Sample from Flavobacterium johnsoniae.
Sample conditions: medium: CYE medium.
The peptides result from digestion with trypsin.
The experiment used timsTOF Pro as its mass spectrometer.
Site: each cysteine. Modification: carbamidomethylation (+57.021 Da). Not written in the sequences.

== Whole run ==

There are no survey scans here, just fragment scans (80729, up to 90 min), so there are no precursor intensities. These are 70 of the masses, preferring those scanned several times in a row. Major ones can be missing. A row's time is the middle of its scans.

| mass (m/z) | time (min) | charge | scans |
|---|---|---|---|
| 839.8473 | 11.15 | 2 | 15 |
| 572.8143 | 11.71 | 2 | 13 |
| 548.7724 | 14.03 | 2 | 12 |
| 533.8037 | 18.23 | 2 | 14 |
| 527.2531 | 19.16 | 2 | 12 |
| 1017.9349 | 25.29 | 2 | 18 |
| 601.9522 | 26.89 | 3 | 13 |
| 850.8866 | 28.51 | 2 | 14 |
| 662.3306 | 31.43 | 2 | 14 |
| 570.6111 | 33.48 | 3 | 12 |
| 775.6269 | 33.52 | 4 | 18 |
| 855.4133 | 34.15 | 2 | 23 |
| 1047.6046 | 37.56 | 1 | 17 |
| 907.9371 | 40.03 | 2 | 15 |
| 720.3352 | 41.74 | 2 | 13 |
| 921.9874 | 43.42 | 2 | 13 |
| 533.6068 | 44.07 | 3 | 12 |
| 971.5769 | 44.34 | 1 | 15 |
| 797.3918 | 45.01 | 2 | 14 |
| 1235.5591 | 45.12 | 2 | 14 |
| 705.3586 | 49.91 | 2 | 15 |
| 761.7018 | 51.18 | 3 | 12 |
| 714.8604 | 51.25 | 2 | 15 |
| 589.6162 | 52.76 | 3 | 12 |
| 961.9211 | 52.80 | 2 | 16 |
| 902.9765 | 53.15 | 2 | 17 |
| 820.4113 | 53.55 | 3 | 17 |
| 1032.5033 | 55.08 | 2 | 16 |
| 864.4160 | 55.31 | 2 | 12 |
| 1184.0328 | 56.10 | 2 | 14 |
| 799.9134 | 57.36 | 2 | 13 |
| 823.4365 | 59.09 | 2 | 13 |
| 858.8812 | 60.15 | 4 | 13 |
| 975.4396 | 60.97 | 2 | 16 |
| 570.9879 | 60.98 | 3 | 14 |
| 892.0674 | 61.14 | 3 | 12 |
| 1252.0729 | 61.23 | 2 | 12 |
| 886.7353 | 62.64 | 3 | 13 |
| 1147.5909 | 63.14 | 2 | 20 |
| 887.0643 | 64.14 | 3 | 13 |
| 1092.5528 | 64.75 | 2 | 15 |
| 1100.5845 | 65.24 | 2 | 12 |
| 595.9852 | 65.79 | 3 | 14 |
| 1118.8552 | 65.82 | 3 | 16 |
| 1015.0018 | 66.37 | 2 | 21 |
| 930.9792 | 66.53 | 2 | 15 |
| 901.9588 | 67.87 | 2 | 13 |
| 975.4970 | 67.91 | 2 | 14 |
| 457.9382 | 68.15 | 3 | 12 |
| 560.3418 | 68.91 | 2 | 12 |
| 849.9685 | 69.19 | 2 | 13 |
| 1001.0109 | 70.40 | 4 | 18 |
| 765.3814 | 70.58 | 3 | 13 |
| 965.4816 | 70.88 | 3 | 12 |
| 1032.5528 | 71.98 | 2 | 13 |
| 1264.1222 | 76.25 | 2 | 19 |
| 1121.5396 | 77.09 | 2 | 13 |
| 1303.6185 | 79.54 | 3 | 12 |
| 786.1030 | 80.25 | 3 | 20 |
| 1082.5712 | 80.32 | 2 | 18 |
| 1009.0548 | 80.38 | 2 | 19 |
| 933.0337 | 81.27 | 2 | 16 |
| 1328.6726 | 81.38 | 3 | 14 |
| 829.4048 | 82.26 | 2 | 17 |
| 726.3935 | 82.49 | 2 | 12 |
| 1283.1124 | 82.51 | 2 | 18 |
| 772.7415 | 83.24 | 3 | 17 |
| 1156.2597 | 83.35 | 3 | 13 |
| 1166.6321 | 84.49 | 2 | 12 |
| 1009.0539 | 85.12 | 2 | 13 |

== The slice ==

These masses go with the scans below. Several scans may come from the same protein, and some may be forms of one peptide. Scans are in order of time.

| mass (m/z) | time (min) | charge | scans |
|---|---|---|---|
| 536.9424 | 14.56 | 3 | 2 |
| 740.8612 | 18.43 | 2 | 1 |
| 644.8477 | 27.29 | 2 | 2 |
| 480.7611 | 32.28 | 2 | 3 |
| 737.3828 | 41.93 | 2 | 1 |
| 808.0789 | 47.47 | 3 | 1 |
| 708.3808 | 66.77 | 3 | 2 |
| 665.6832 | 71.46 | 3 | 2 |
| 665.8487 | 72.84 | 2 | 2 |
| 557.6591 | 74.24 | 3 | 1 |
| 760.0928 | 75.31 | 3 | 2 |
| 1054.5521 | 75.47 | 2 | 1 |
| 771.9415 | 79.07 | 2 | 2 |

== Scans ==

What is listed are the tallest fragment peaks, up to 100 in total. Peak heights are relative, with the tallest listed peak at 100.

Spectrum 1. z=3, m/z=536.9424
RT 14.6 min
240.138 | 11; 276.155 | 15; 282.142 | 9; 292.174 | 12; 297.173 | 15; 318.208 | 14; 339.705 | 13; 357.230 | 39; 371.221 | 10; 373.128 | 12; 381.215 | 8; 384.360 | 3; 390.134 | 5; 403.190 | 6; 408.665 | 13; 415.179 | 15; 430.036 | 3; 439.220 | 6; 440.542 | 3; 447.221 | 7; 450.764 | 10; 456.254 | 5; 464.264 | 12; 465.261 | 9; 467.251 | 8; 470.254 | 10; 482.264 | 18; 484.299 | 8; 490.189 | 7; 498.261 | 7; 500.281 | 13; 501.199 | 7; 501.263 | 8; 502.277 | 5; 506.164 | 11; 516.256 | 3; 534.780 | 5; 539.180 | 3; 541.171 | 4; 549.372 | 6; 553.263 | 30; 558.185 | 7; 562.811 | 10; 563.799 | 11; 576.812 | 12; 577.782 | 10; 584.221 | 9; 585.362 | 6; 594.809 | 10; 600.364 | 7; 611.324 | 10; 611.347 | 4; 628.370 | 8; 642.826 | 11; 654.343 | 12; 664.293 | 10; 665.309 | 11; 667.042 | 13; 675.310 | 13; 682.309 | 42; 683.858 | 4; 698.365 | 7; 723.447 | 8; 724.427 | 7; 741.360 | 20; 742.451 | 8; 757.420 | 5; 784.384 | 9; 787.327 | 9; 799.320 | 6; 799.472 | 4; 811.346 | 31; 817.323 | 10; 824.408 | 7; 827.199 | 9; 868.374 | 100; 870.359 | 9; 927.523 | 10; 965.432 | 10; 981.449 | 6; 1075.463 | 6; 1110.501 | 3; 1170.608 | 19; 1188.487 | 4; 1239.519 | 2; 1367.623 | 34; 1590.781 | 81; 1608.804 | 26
Marked peaks: 276.16 (y2), 439.22 (y3), 464.26 (b8^2), 553.26 (y4), 611.35 (b5-NH3), 628.37 (b5), 664.29 (y5-H2O), 675.31 (y11-H2O^2), 682.31 (y5), 723.45 (b6-H2O), 724.43 (b6-NH3), 811.35 (y6), 868.37 (y7), 927.52 (b8), 981.45 (y8), 1110.50 (y9), 1170.61 (b10), 1239.52 (y10), 1367.62 (y11)
ID: KIKEELGEENYEK
P(correct): 50%
Also possible: KIKEEIGEENYEK [50%]
I/L variants: identical fragment masses.
Protein: Malate synthase (Fjoh_1738, A5FJ45)

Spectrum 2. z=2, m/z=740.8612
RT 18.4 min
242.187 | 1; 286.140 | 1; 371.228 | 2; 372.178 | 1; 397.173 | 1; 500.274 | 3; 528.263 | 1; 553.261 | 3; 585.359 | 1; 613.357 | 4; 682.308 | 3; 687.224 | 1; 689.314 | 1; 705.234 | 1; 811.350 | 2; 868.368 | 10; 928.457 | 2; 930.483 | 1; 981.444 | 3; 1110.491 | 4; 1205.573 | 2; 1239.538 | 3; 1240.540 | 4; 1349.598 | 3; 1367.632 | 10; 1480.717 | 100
Marked peaks: 242.19 (b2), 371.23 (b3), 372.18 (EEL internal), 397.17 (y6-H2O^2), 500.27 (b4), 553.26 (y4), 585.36 (a5), 613.36 (b5), 682.31 (y5), 811.35 (y6), 868.37 (y7), 928.46 (b8), 981.44 (y8), 1110.49 (y9), 1205.57 (b10), 1239.54 (y10), 1349.60 (y11-H2O), 1367.63 (y11), 1480.72 (prec)
ID: IKEELGEENYEK
P(correct): 50%
Also possible: IKEEIGEENYEK [50%]
I/L variants: identical fragment masses.
Protein: Malate synthase (Fjoh_1738, A5FJ45)

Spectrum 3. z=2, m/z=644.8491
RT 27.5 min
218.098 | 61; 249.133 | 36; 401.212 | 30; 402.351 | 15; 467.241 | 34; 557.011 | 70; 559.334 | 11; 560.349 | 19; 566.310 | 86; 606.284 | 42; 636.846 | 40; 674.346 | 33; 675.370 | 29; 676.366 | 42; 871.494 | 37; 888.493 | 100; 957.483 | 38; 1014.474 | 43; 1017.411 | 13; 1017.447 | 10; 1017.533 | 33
Marked peaks: 559.33 (y4), 888.49 (y7), 1014.47 (b9), 1017.53 (y8)
ID: GTIETLDFHKK
P(correct): 90%
Protein: Candidate polysaccharide-forming beta-glycosyltransferase Glycosyltransferase family 2 (Fjoh_3921, A5FCY6)

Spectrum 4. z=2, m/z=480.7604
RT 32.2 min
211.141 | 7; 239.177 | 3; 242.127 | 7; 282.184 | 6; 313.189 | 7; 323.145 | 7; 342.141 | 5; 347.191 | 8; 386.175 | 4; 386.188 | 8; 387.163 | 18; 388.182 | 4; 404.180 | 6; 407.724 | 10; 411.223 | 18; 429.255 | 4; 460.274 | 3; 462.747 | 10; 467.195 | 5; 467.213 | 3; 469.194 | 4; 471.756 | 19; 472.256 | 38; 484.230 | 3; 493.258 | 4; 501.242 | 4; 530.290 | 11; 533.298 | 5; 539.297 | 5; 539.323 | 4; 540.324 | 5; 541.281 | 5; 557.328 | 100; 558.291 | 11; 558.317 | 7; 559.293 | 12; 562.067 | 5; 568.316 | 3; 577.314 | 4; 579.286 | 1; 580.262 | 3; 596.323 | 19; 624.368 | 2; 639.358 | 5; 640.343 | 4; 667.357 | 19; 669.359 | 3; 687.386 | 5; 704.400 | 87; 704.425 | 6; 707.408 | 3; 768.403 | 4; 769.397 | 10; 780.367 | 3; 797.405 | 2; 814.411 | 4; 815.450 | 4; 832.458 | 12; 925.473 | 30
Marked peaks: 347.19 (y3), 386.19 (b3-H2O), 387.16 (b3-NH3), 407.72 (y7-H2O^2), 411.22 (PLAE internal), 460.27 (y4), 471.76 (prec-H2O^2), 472.26 (prec-NH3^2), 501.24 (b4), 539.32 (y5-H2O), 557.33 (y5), 596.32 (b5-H2O), 667.36 (b6-H2O), 704.40 (y6), 814.41 (b7), 832.46 (y7)
ID: QQFPLAEK
P(correct): 99%
Protein: Malate synthase (Fjoh_1738, A5FJ45)

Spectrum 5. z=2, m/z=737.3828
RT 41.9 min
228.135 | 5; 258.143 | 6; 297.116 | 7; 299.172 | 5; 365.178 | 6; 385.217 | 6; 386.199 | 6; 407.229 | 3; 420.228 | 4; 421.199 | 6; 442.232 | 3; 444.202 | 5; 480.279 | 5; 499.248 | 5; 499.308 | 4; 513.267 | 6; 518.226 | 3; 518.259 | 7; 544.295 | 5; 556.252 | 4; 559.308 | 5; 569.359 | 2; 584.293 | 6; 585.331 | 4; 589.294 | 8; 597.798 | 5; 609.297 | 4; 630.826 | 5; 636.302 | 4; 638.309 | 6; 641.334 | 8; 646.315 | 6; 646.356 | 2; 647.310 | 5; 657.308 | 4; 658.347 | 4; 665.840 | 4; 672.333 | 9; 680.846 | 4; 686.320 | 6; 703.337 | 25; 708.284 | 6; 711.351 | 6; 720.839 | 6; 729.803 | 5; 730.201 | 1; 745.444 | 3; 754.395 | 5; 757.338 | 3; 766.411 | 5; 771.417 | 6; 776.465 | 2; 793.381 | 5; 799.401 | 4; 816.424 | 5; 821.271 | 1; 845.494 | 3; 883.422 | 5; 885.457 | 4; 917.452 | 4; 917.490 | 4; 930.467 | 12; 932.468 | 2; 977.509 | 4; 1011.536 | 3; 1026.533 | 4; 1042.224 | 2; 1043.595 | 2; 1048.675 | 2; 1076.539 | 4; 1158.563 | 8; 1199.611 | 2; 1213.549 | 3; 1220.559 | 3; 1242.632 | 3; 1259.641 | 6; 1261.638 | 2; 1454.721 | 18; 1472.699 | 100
Marked peaks: 258.14 (y2-NH3), 299.17 (LNA internal), 385.22 (y3-H2O), 386.20 (y3-NH3), 513.27 (y9-H2O^2), 518.26 (y4), 544.30 (b5), 589.29 (y5), 658.35 (b6), 672.33 (y12-NH3^2), 680.85 (y12^2), 686.32 (y6-NH3), 703.34 (y6), 754.40 (b7-NH3), 771.42 (b7), 799.40 (y7-NH3), 816.42 (y7), 885.46 (b8), 930.47 (y8), 1026.53 (y9-NH3), 1158.56 (y10), 1199.61 (b11), 1259.64 (y11)
ID: LTTDLNLNADQQK
P(correct): 99%
Protein: LTXXQ motif family protein (Fjoh_1915, A5FIM4)

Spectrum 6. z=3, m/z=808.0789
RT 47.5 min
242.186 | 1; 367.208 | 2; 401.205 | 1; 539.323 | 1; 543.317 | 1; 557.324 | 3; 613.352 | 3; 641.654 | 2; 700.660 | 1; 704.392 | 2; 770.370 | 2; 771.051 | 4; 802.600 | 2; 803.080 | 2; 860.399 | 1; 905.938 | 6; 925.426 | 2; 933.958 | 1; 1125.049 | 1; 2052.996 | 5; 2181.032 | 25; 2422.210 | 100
Marked peaks: 242.19 (b2), 539.32 (y5-H2O), 557.32 (y5), 613.35 (b5), 704.39 (y6), 2181.03 (y18), 2422.21 (prec)
ID: IKEELGEENYEKQQFPLAEK
P(correct): 30%
Also possible: IKEEIGEENYEKQQFPLAEK [30%]; anything else [40%]
I/L variants: identical fragment masses.
Protein: Malate synthase (Fjoh_1738, A5FJ45), if the peptide is right

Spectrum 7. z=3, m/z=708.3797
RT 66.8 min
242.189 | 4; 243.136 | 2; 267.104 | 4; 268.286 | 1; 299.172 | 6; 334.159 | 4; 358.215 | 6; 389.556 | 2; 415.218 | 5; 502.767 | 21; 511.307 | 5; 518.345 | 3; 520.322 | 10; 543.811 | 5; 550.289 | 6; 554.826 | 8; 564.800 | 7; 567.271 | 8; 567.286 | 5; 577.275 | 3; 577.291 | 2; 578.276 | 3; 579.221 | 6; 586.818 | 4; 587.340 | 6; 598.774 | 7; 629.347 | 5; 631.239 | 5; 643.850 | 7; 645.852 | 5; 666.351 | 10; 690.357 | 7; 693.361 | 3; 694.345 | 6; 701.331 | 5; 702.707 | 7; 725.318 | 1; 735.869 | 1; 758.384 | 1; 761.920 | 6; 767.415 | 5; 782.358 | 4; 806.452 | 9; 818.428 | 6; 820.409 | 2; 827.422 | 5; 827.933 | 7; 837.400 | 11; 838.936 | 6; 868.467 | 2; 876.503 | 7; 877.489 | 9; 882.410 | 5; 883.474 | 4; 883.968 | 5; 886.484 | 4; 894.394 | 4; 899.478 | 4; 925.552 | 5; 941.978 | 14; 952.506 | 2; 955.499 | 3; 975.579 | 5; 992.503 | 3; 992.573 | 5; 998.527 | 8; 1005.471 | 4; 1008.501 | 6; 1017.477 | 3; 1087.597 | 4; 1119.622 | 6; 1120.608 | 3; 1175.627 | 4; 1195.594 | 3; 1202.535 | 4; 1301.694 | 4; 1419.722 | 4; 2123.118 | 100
Marked peaks: 242.19 (b2), 502.77 (b8^2), 567.29 (b9^2), 693.36 (y5), 702.71 (prec-NH3^3), 806.45 (y6), 818.43 (y13-H2O^2), 827.42 (y13^2), 877.49 (y7), 883.97 (y14^2), 1119.62 (y9), 1419.72 (y11)
ID: KLDLAYYHELALNEFRK
P(correct): 99%
Protein: Malate synthase (Fjoh_1738, A5FJ45)

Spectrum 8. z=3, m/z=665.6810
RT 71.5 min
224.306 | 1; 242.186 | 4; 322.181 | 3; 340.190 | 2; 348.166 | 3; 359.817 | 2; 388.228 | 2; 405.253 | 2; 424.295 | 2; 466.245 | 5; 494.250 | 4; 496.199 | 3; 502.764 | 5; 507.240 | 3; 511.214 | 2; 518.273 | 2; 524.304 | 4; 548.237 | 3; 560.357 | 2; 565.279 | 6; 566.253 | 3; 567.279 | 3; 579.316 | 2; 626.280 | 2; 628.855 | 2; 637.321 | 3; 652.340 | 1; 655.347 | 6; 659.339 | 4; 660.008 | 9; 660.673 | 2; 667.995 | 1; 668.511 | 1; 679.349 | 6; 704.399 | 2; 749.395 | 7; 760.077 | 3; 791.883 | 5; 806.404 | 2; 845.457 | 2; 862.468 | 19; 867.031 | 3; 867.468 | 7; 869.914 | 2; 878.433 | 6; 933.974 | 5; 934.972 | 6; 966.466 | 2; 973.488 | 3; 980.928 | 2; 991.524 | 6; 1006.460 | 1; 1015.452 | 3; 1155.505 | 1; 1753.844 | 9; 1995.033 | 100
Relative to scan 7, the neutral mass is about 128.10 Da lighter. The peaks in common include that scan's b2, b8^2 and b9^2. Shifted by that mass: that scan's y7 to 749.40 (y6 here), y9 to 991.52 (y8 here).
Marked peaks: 242.19 (b2), 340.19 (b3-NH3), 494.25 (b8-NH3^2), 502.76 (b8^2), 524.30 (b5-NH3), 548.24 (y4-NH3), 565.28 (y4), 567.28 (b9^2), 637.32 (y10-H2O^2), 659.34 (b11^2), 660.01 (prec-NH3^3), 704.40 (b6), 749.40 (y6), 845.46 (y7-NH3), 862.47 (y7), 867.47 (b7), 933.97 (y15^2), 991.52 (y8), 1753.84 (y14), 1995.03 (prec)
ID: KLDLAYYHELALNEFR
P(correct): 99%
Protein: Malate synthase (Fjoh_1738, A5FJ45)

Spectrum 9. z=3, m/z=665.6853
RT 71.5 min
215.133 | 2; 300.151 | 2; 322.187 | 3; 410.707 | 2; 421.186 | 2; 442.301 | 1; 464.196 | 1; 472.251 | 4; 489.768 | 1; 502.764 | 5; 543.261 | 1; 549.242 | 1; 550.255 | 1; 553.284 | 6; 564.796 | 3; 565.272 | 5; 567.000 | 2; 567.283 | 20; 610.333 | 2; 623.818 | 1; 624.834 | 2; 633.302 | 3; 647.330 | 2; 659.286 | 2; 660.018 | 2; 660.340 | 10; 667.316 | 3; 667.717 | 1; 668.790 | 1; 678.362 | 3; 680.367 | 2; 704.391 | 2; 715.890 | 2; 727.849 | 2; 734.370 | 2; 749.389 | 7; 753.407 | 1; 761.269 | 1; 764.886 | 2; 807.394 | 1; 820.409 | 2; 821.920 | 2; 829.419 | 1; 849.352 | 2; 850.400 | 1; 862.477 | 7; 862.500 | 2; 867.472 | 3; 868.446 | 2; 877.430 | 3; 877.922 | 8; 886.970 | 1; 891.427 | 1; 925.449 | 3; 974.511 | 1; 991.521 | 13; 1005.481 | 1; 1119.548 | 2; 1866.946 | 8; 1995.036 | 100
The same precursor as scan 8 and at about the same time. Recurring here: scan 8's b6, b7, b8^2, b9^2, y4, y6, y7 and y8.
Marked peaks: 322.19 (y2), 464.20 (YYH internal), 502.76 (b8^2), 564.80 (y9^2), 565.27 (y4), 567.28 (b9^2), 623.82 (b10^2), 660.02 (prec-NH3^3), 660.34 (y5-H2O), 678.36 (y5), 704.39 (b6), 715.89 (b12^2), 727.85 (y11^2), 749.39 (y6), 862.48 (y7), 867.47 (b7), 877.43 (y14^2), 925.45 (y15-NH3^2), 974.51 (y8-NH3), 991.52 (y8), 1866.95 (y15), 1995.04 (prec)
ID: KLDLAYYHELALNEFR
P(correct): 99%
Protein: Malate synthase (Fjoh_1738, A5FJ45)

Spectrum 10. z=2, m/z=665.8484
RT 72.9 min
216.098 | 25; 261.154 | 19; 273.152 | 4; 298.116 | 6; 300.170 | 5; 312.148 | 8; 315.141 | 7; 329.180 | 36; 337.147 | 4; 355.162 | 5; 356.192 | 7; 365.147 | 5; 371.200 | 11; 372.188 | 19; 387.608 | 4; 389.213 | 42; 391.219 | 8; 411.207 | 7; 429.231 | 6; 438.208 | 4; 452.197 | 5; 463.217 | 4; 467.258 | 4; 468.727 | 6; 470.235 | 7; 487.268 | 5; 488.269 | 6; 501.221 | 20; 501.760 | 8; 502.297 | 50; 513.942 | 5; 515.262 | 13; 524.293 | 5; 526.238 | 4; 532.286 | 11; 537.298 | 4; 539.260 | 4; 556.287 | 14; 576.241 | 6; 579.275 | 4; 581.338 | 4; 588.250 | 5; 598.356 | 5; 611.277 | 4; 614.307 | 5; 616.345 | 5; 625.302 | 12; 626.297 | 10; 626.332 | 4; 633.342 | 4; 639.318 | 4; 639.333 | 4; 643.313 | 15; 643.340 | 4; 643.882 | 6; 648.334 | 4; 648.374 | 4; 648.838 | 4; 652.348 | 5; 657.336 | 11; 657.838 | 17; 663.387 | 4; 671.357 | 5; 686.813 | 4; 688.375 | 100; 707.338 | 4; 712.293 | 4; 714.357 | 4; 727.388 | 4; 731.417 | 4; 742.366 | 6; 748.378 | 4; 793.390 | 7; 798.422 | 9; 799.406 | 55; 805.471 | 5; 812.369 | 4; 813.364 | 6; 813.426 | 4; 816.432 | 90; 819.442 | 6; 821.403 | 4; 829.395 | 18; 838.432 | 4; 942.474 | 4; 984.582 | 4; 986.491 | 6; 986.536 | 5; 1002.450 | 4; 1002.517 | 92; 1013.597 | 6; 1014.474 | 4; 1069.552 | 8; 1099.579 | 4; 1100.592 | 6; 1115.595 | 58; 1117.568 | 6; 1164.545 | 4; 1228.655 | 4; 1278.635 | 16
Marked peaks: 216.10 (b2), 261.15 (y2), 300.17 (LW internal), 329.18 (b3), 356.19 (LQN internal), 371.20 (y3-H2O), 372.19 (y3-NH3), 389.21 (y3), 487.27 (a4), 501.22 (WQW internal), 501.76 (y7^2), 502.30 (y4), 515.26 (b4), 556.29 (QLWQ internal), 614.31 (LWQW internal), 625.30 (b5-H2O), 643.31 (b5), 657.34 (prec-NH3^2), 657.84 (prec-NH3^2 iso1), 688.38 (y5), 799.41 (y6-NH3), 812.37 (b6-NH3), 816.43 (y6), 829.40 (b6), 942.47 (b7), 1002.52 (y7), 1115.60 (y8)
ID: SQLWQWLQNK
P(correct): 99%
Protein: Malate synthase (Fjoh_1738, A5FJ45)

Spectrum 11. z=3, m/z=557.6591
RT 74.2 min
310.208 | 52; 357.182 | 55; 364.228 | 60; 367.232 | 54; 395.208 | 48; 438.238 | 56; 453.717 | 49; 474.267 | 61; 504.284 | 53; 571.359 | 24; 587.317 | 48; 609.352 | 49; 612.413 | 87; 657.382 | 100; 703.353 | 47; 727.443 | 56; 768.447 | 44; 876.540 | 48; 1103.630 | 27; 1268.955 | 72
Marked peaks: 364.23 (y6^2), 367.23 (PIVG internal), 474.27 (y8^2), 587.32 (PIVGYG internal), 612.41 (y5), 657.38 (y12^2), 727.44 (y6), 1103.63 (y10)
ID: MILPIVGYGDPVLRK
P(correct): 90%
Protein: Peptide deformylase (def, A5FGV5)

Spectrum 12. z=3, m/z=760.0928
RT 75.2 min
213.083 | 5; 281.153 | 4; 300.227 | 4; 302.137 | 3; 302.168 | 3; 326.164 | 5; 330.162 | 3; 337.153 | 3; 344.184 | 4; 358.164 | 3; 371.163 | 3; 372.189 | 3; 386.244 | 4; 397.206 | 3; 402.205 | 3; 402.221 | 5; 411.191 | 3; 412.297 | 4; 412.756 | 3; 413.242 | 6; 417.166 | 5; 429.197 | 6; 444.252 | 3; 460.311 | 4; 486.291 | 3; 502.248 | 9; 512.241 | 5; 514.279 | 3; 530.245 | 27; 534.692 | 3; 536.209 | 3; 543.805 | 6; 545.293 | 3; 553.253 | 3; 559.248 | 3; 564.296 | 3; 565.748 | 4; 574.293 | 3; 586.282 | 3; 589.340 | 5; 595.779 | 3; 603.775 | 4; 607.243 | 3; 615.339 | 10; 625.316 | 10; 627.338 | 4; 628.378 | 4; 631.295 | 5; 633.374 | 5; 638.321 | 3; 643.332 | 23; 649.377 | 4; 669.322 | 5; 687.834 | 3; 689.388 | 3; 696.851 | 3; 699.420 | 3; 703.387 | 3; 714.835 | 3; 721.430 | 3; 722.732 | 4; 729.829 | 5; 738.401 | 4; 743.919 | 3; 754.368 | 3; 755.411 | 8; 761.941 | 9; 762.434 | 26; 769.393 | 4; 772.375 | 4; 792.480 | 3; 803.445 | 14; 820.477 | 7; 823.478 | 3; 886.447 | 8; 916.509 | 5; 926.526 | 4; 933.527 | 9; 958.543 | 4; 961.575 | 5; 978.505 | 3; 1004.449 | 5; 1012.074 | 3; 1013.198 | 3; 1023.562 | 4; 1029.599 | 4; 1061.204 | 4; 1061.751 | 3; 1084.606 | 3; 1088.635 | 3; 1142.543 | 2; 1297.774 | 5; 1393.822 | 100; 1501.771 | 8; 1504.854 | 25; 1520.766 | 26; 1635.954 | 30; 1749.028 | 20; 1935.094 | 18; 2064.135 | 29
Marked peaks: 302.14 (TEA internal), 344.18 (b3), 397.21 (b4-H2O), 402.22 (y7^2), 413.24 (ADLI internal), 429.20 (EADL internal), 502.25 (a5), 512.24 (b5-H2O), 530.25 (b5), 615.34 (a6), 625.32 (b6-H2O), 643.33 (b6), 738.40 (b7-H2O), 761.94 (y14^2), 803.45 (y7), 916.51 (y8), 1023.56 (y19-H2O^2), 1029.60 (y9), 1393.82 (y13), 1504.85 (y14-H2O), 1635.95 (y15), 1749.03 (y16), 1935.09 (y18), 2064.14 (y19)
ID: ITEADLIEPPIGIITENGVRK
P(correct): 45%
Also possible: ITEADLIEPPIGLITENGVRK [45%]
I/L variants: identical fragment masses.
Protein: Malate synthase (Fjoh_1738, A5FJ45)

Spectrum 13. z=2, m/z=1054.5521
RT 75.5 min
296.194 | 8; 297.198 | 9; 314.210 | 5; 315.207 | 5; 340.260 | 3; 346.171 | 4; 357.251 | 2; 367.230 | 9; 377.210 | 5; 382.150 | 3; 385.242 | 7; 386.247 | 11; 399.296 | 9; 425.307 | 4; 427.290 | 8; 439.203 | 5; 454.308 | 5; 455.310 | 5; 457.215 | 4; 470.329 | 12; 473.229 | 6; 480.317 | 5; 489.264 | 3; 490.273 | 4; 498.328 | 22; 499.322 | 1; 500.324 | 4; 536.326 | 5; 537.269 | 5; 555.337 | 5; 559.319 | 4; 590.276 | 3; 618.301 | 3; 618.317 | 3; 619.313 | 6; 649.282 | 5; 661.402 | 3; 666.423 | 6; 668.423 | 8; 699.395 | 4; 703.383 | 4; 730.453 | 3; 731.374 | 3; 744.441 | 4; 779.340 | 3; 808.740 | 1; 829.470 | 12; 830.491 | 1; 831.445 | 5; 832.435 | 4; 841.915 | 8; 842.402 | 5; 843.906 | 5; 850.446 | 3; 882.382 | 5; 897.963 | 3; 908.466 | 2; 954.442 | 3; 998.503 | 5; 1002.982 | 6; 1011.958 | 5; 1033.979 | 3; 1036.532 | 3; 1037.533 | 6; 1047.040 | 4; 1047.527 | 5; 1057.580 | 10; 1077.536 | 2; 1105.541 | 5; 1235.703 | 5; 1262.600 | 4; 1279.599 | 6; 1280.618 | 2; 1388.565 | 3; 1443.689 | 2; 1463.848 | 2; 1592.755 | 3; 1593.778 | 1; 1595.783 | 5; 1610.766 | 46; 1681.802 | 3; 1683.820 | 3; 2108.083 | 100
Marked peaks: 296.19 (b3-H2O), 314.21 (b3), 385.24 (SLIA internal), 399.30 (a4), 427.29 (b4), 470.33 (a5), 480.32 (b5-H2O), 489.26 (y4), 498.33 (b5), 618.32 (y5), 666.42 (b7), 829.47 (b8), 832.44 (y7), 897.96 (y16^2), 1036.53 (y9), 1262.60 (y11-NH3), 1279.60 (y11), 1592.76 (y14-H2O), 1610.77 (y14), 1681.80 (y15), 2108.08 (prec)
ID: LSLIAPAYNEGFTIEENVK
P(correct): 99%
Protein: Candidate polysaccharide-forming beta-glycosyltransferase Glycosyltransferase family 2 (Fjoh_3921, A5FCY6)

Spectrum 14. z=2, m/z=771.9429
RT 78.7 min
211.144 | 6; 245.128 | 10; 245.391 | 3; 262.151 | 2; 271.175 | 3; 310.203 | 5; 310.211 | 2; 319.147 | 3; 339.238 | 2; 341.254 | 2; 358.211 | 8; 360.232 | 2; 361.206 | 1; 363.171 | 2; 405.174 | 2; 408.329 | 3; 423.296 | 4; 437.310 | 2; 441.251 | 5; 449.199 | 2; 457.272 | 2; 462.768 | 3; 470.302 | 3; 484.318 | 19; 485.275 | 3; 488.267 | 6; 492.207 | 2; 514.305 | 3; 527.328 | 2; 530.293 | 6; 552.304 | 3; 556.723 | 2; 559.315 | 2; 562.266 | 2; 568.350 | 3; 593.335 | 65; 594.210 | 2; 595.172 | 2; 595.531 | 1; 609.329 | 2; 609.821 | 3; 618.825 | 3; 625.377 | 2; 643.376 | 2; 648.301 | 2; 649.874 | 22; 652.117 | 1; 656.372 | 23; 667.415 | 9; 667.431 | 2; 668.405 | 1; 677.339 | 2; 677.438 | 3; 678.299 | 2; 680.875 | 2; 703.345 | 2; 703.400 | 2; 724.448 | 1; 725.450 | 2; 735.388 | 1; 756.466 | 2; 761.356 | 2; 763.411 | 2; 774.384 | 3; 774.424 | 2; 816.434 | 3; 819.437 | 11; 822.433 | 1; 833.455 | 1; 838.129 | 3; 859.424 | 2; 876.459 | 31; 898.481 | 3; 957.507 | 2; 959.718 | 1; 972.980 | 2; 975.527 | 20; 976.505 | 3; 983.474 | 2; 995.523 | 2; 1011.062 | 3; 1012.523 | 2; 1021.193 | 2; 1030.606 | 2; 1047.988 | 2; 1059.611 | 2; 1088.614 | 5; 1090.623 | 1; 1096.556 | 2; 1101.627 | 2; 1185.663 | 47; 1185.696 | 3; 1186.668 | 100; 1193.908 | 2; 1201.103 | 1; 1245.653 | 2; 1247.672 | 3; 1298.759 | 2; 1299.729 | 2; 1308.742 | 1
Compared with scan 11, this peptide measures about 128.08 Da lighter. Moved by the same mass, divided by the ion's charge: scan 11's y5 to 484.32 (y4 here), y10 to 975.53 (y9 here), y12^2 to 593.34 (y11^2 here).
Marked peaks: 211.14 (LP internal), 245.13 (b2), 271.18 (y2-NH3), 310.21 (PIV internal), 358.21 (b3), 423.30 (LPIV internal), 437.31 (ILPI internal), 484.32 (y4), 488.27 (y9^2), 530.29 (PIVGY internal), 568.35 (b5), 593.34 (y11^2), 649.87 (y12^2), 656.37 (y6), 667.42 (b6), 724.45 (b7), 763.41 (prec-NH3^2), 819.44 (y7), 859.42 (y8-NH3), 876.46 (y8), 957.51 (y9-H2O), 975.53 (y9), 1088.61 (y10), 1185.66 (y11), 1298.76 (y12)
ID: MILPIVGYGDPVLR
P(correct): 99%
Protein: Peptide deformylase (def, A5FGV5)

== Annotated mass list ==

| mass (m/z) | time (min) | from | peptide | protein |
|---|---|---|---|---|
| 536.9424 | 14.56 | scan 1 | KIKEELGEENYEK (I or L uncertain) | Malate synthase (A5FJ45) |
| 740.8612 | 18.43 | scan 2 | IKEELGEENYEK (I or L uncertain) | Malate synthase (A5FJ45) |
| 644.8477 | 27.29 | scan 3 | GTIETLDFHKK | Candidate polysaccharide-forming beta-glycosyltransferase Glycosyltransferase family 2 (A5FCY6) |
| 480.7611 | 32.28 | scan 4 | QQFPLAEK | Malate synthase (A5FJ45) |
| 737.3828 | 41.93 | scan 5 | LTTDLNLNADQQK | LTXXQ motif family protein (A5FIM4) |
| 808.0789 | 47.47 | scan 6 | IKEELGEENYEKQQFPLAEK (only a guess) | Malate synthase (A5FJ45), if the peptide is right |
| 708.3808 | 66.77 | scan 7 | KLDLAYYHELALNEFRK | Malate synthase (A5FJ45) |
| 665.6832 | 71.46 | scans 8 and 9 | KLDLAYYHELALNEFR | Malate synthase (A5FJ45) |
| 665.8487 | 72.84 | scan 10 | SQLWQWLQNK | Malate synthase (A5FJ45) |
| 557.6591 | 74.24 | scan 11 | MILPIVGYGDPVLRK | def |
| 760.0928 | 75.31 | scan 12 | ITEADLIEPPIGIITENGVRK (I or L uncertain) | Malate synthase (A5FJ45) |
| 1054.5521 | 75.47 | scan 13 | LSLIAPAYNEGFTIEENVK | Candidate polysaccharide-forming beta-glycosyltransferase Glycosyltransferase family 2 (A5FCY6) |
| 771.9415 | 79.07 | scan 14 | MILPIVGYGDPVLR | def |

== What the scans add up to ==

- Scans 1, 2, 4, 7, 8, 9, 10 and 12: 7 peptides of Malate synthase (Fjoh_1738, A5FJ45). These scans cover residues 408-428, 464-473 and 481-517 of its 540 residues. Scan 6 may belong here too.
- Scans 3 and 13: 2 peptides of Candidate polysaccharide-forming beta-glycosyltransferase Glycosyltransferase family 2 (Fjoh_3921, A5FCY6). These scans cover residues 65-83 and 334-344 of its 477 residues.
- Scans 11 and 14: 2 peptides of Peptide deformylase (def, A5FGV5). These scans cover residues 1-15 of its 196 residues.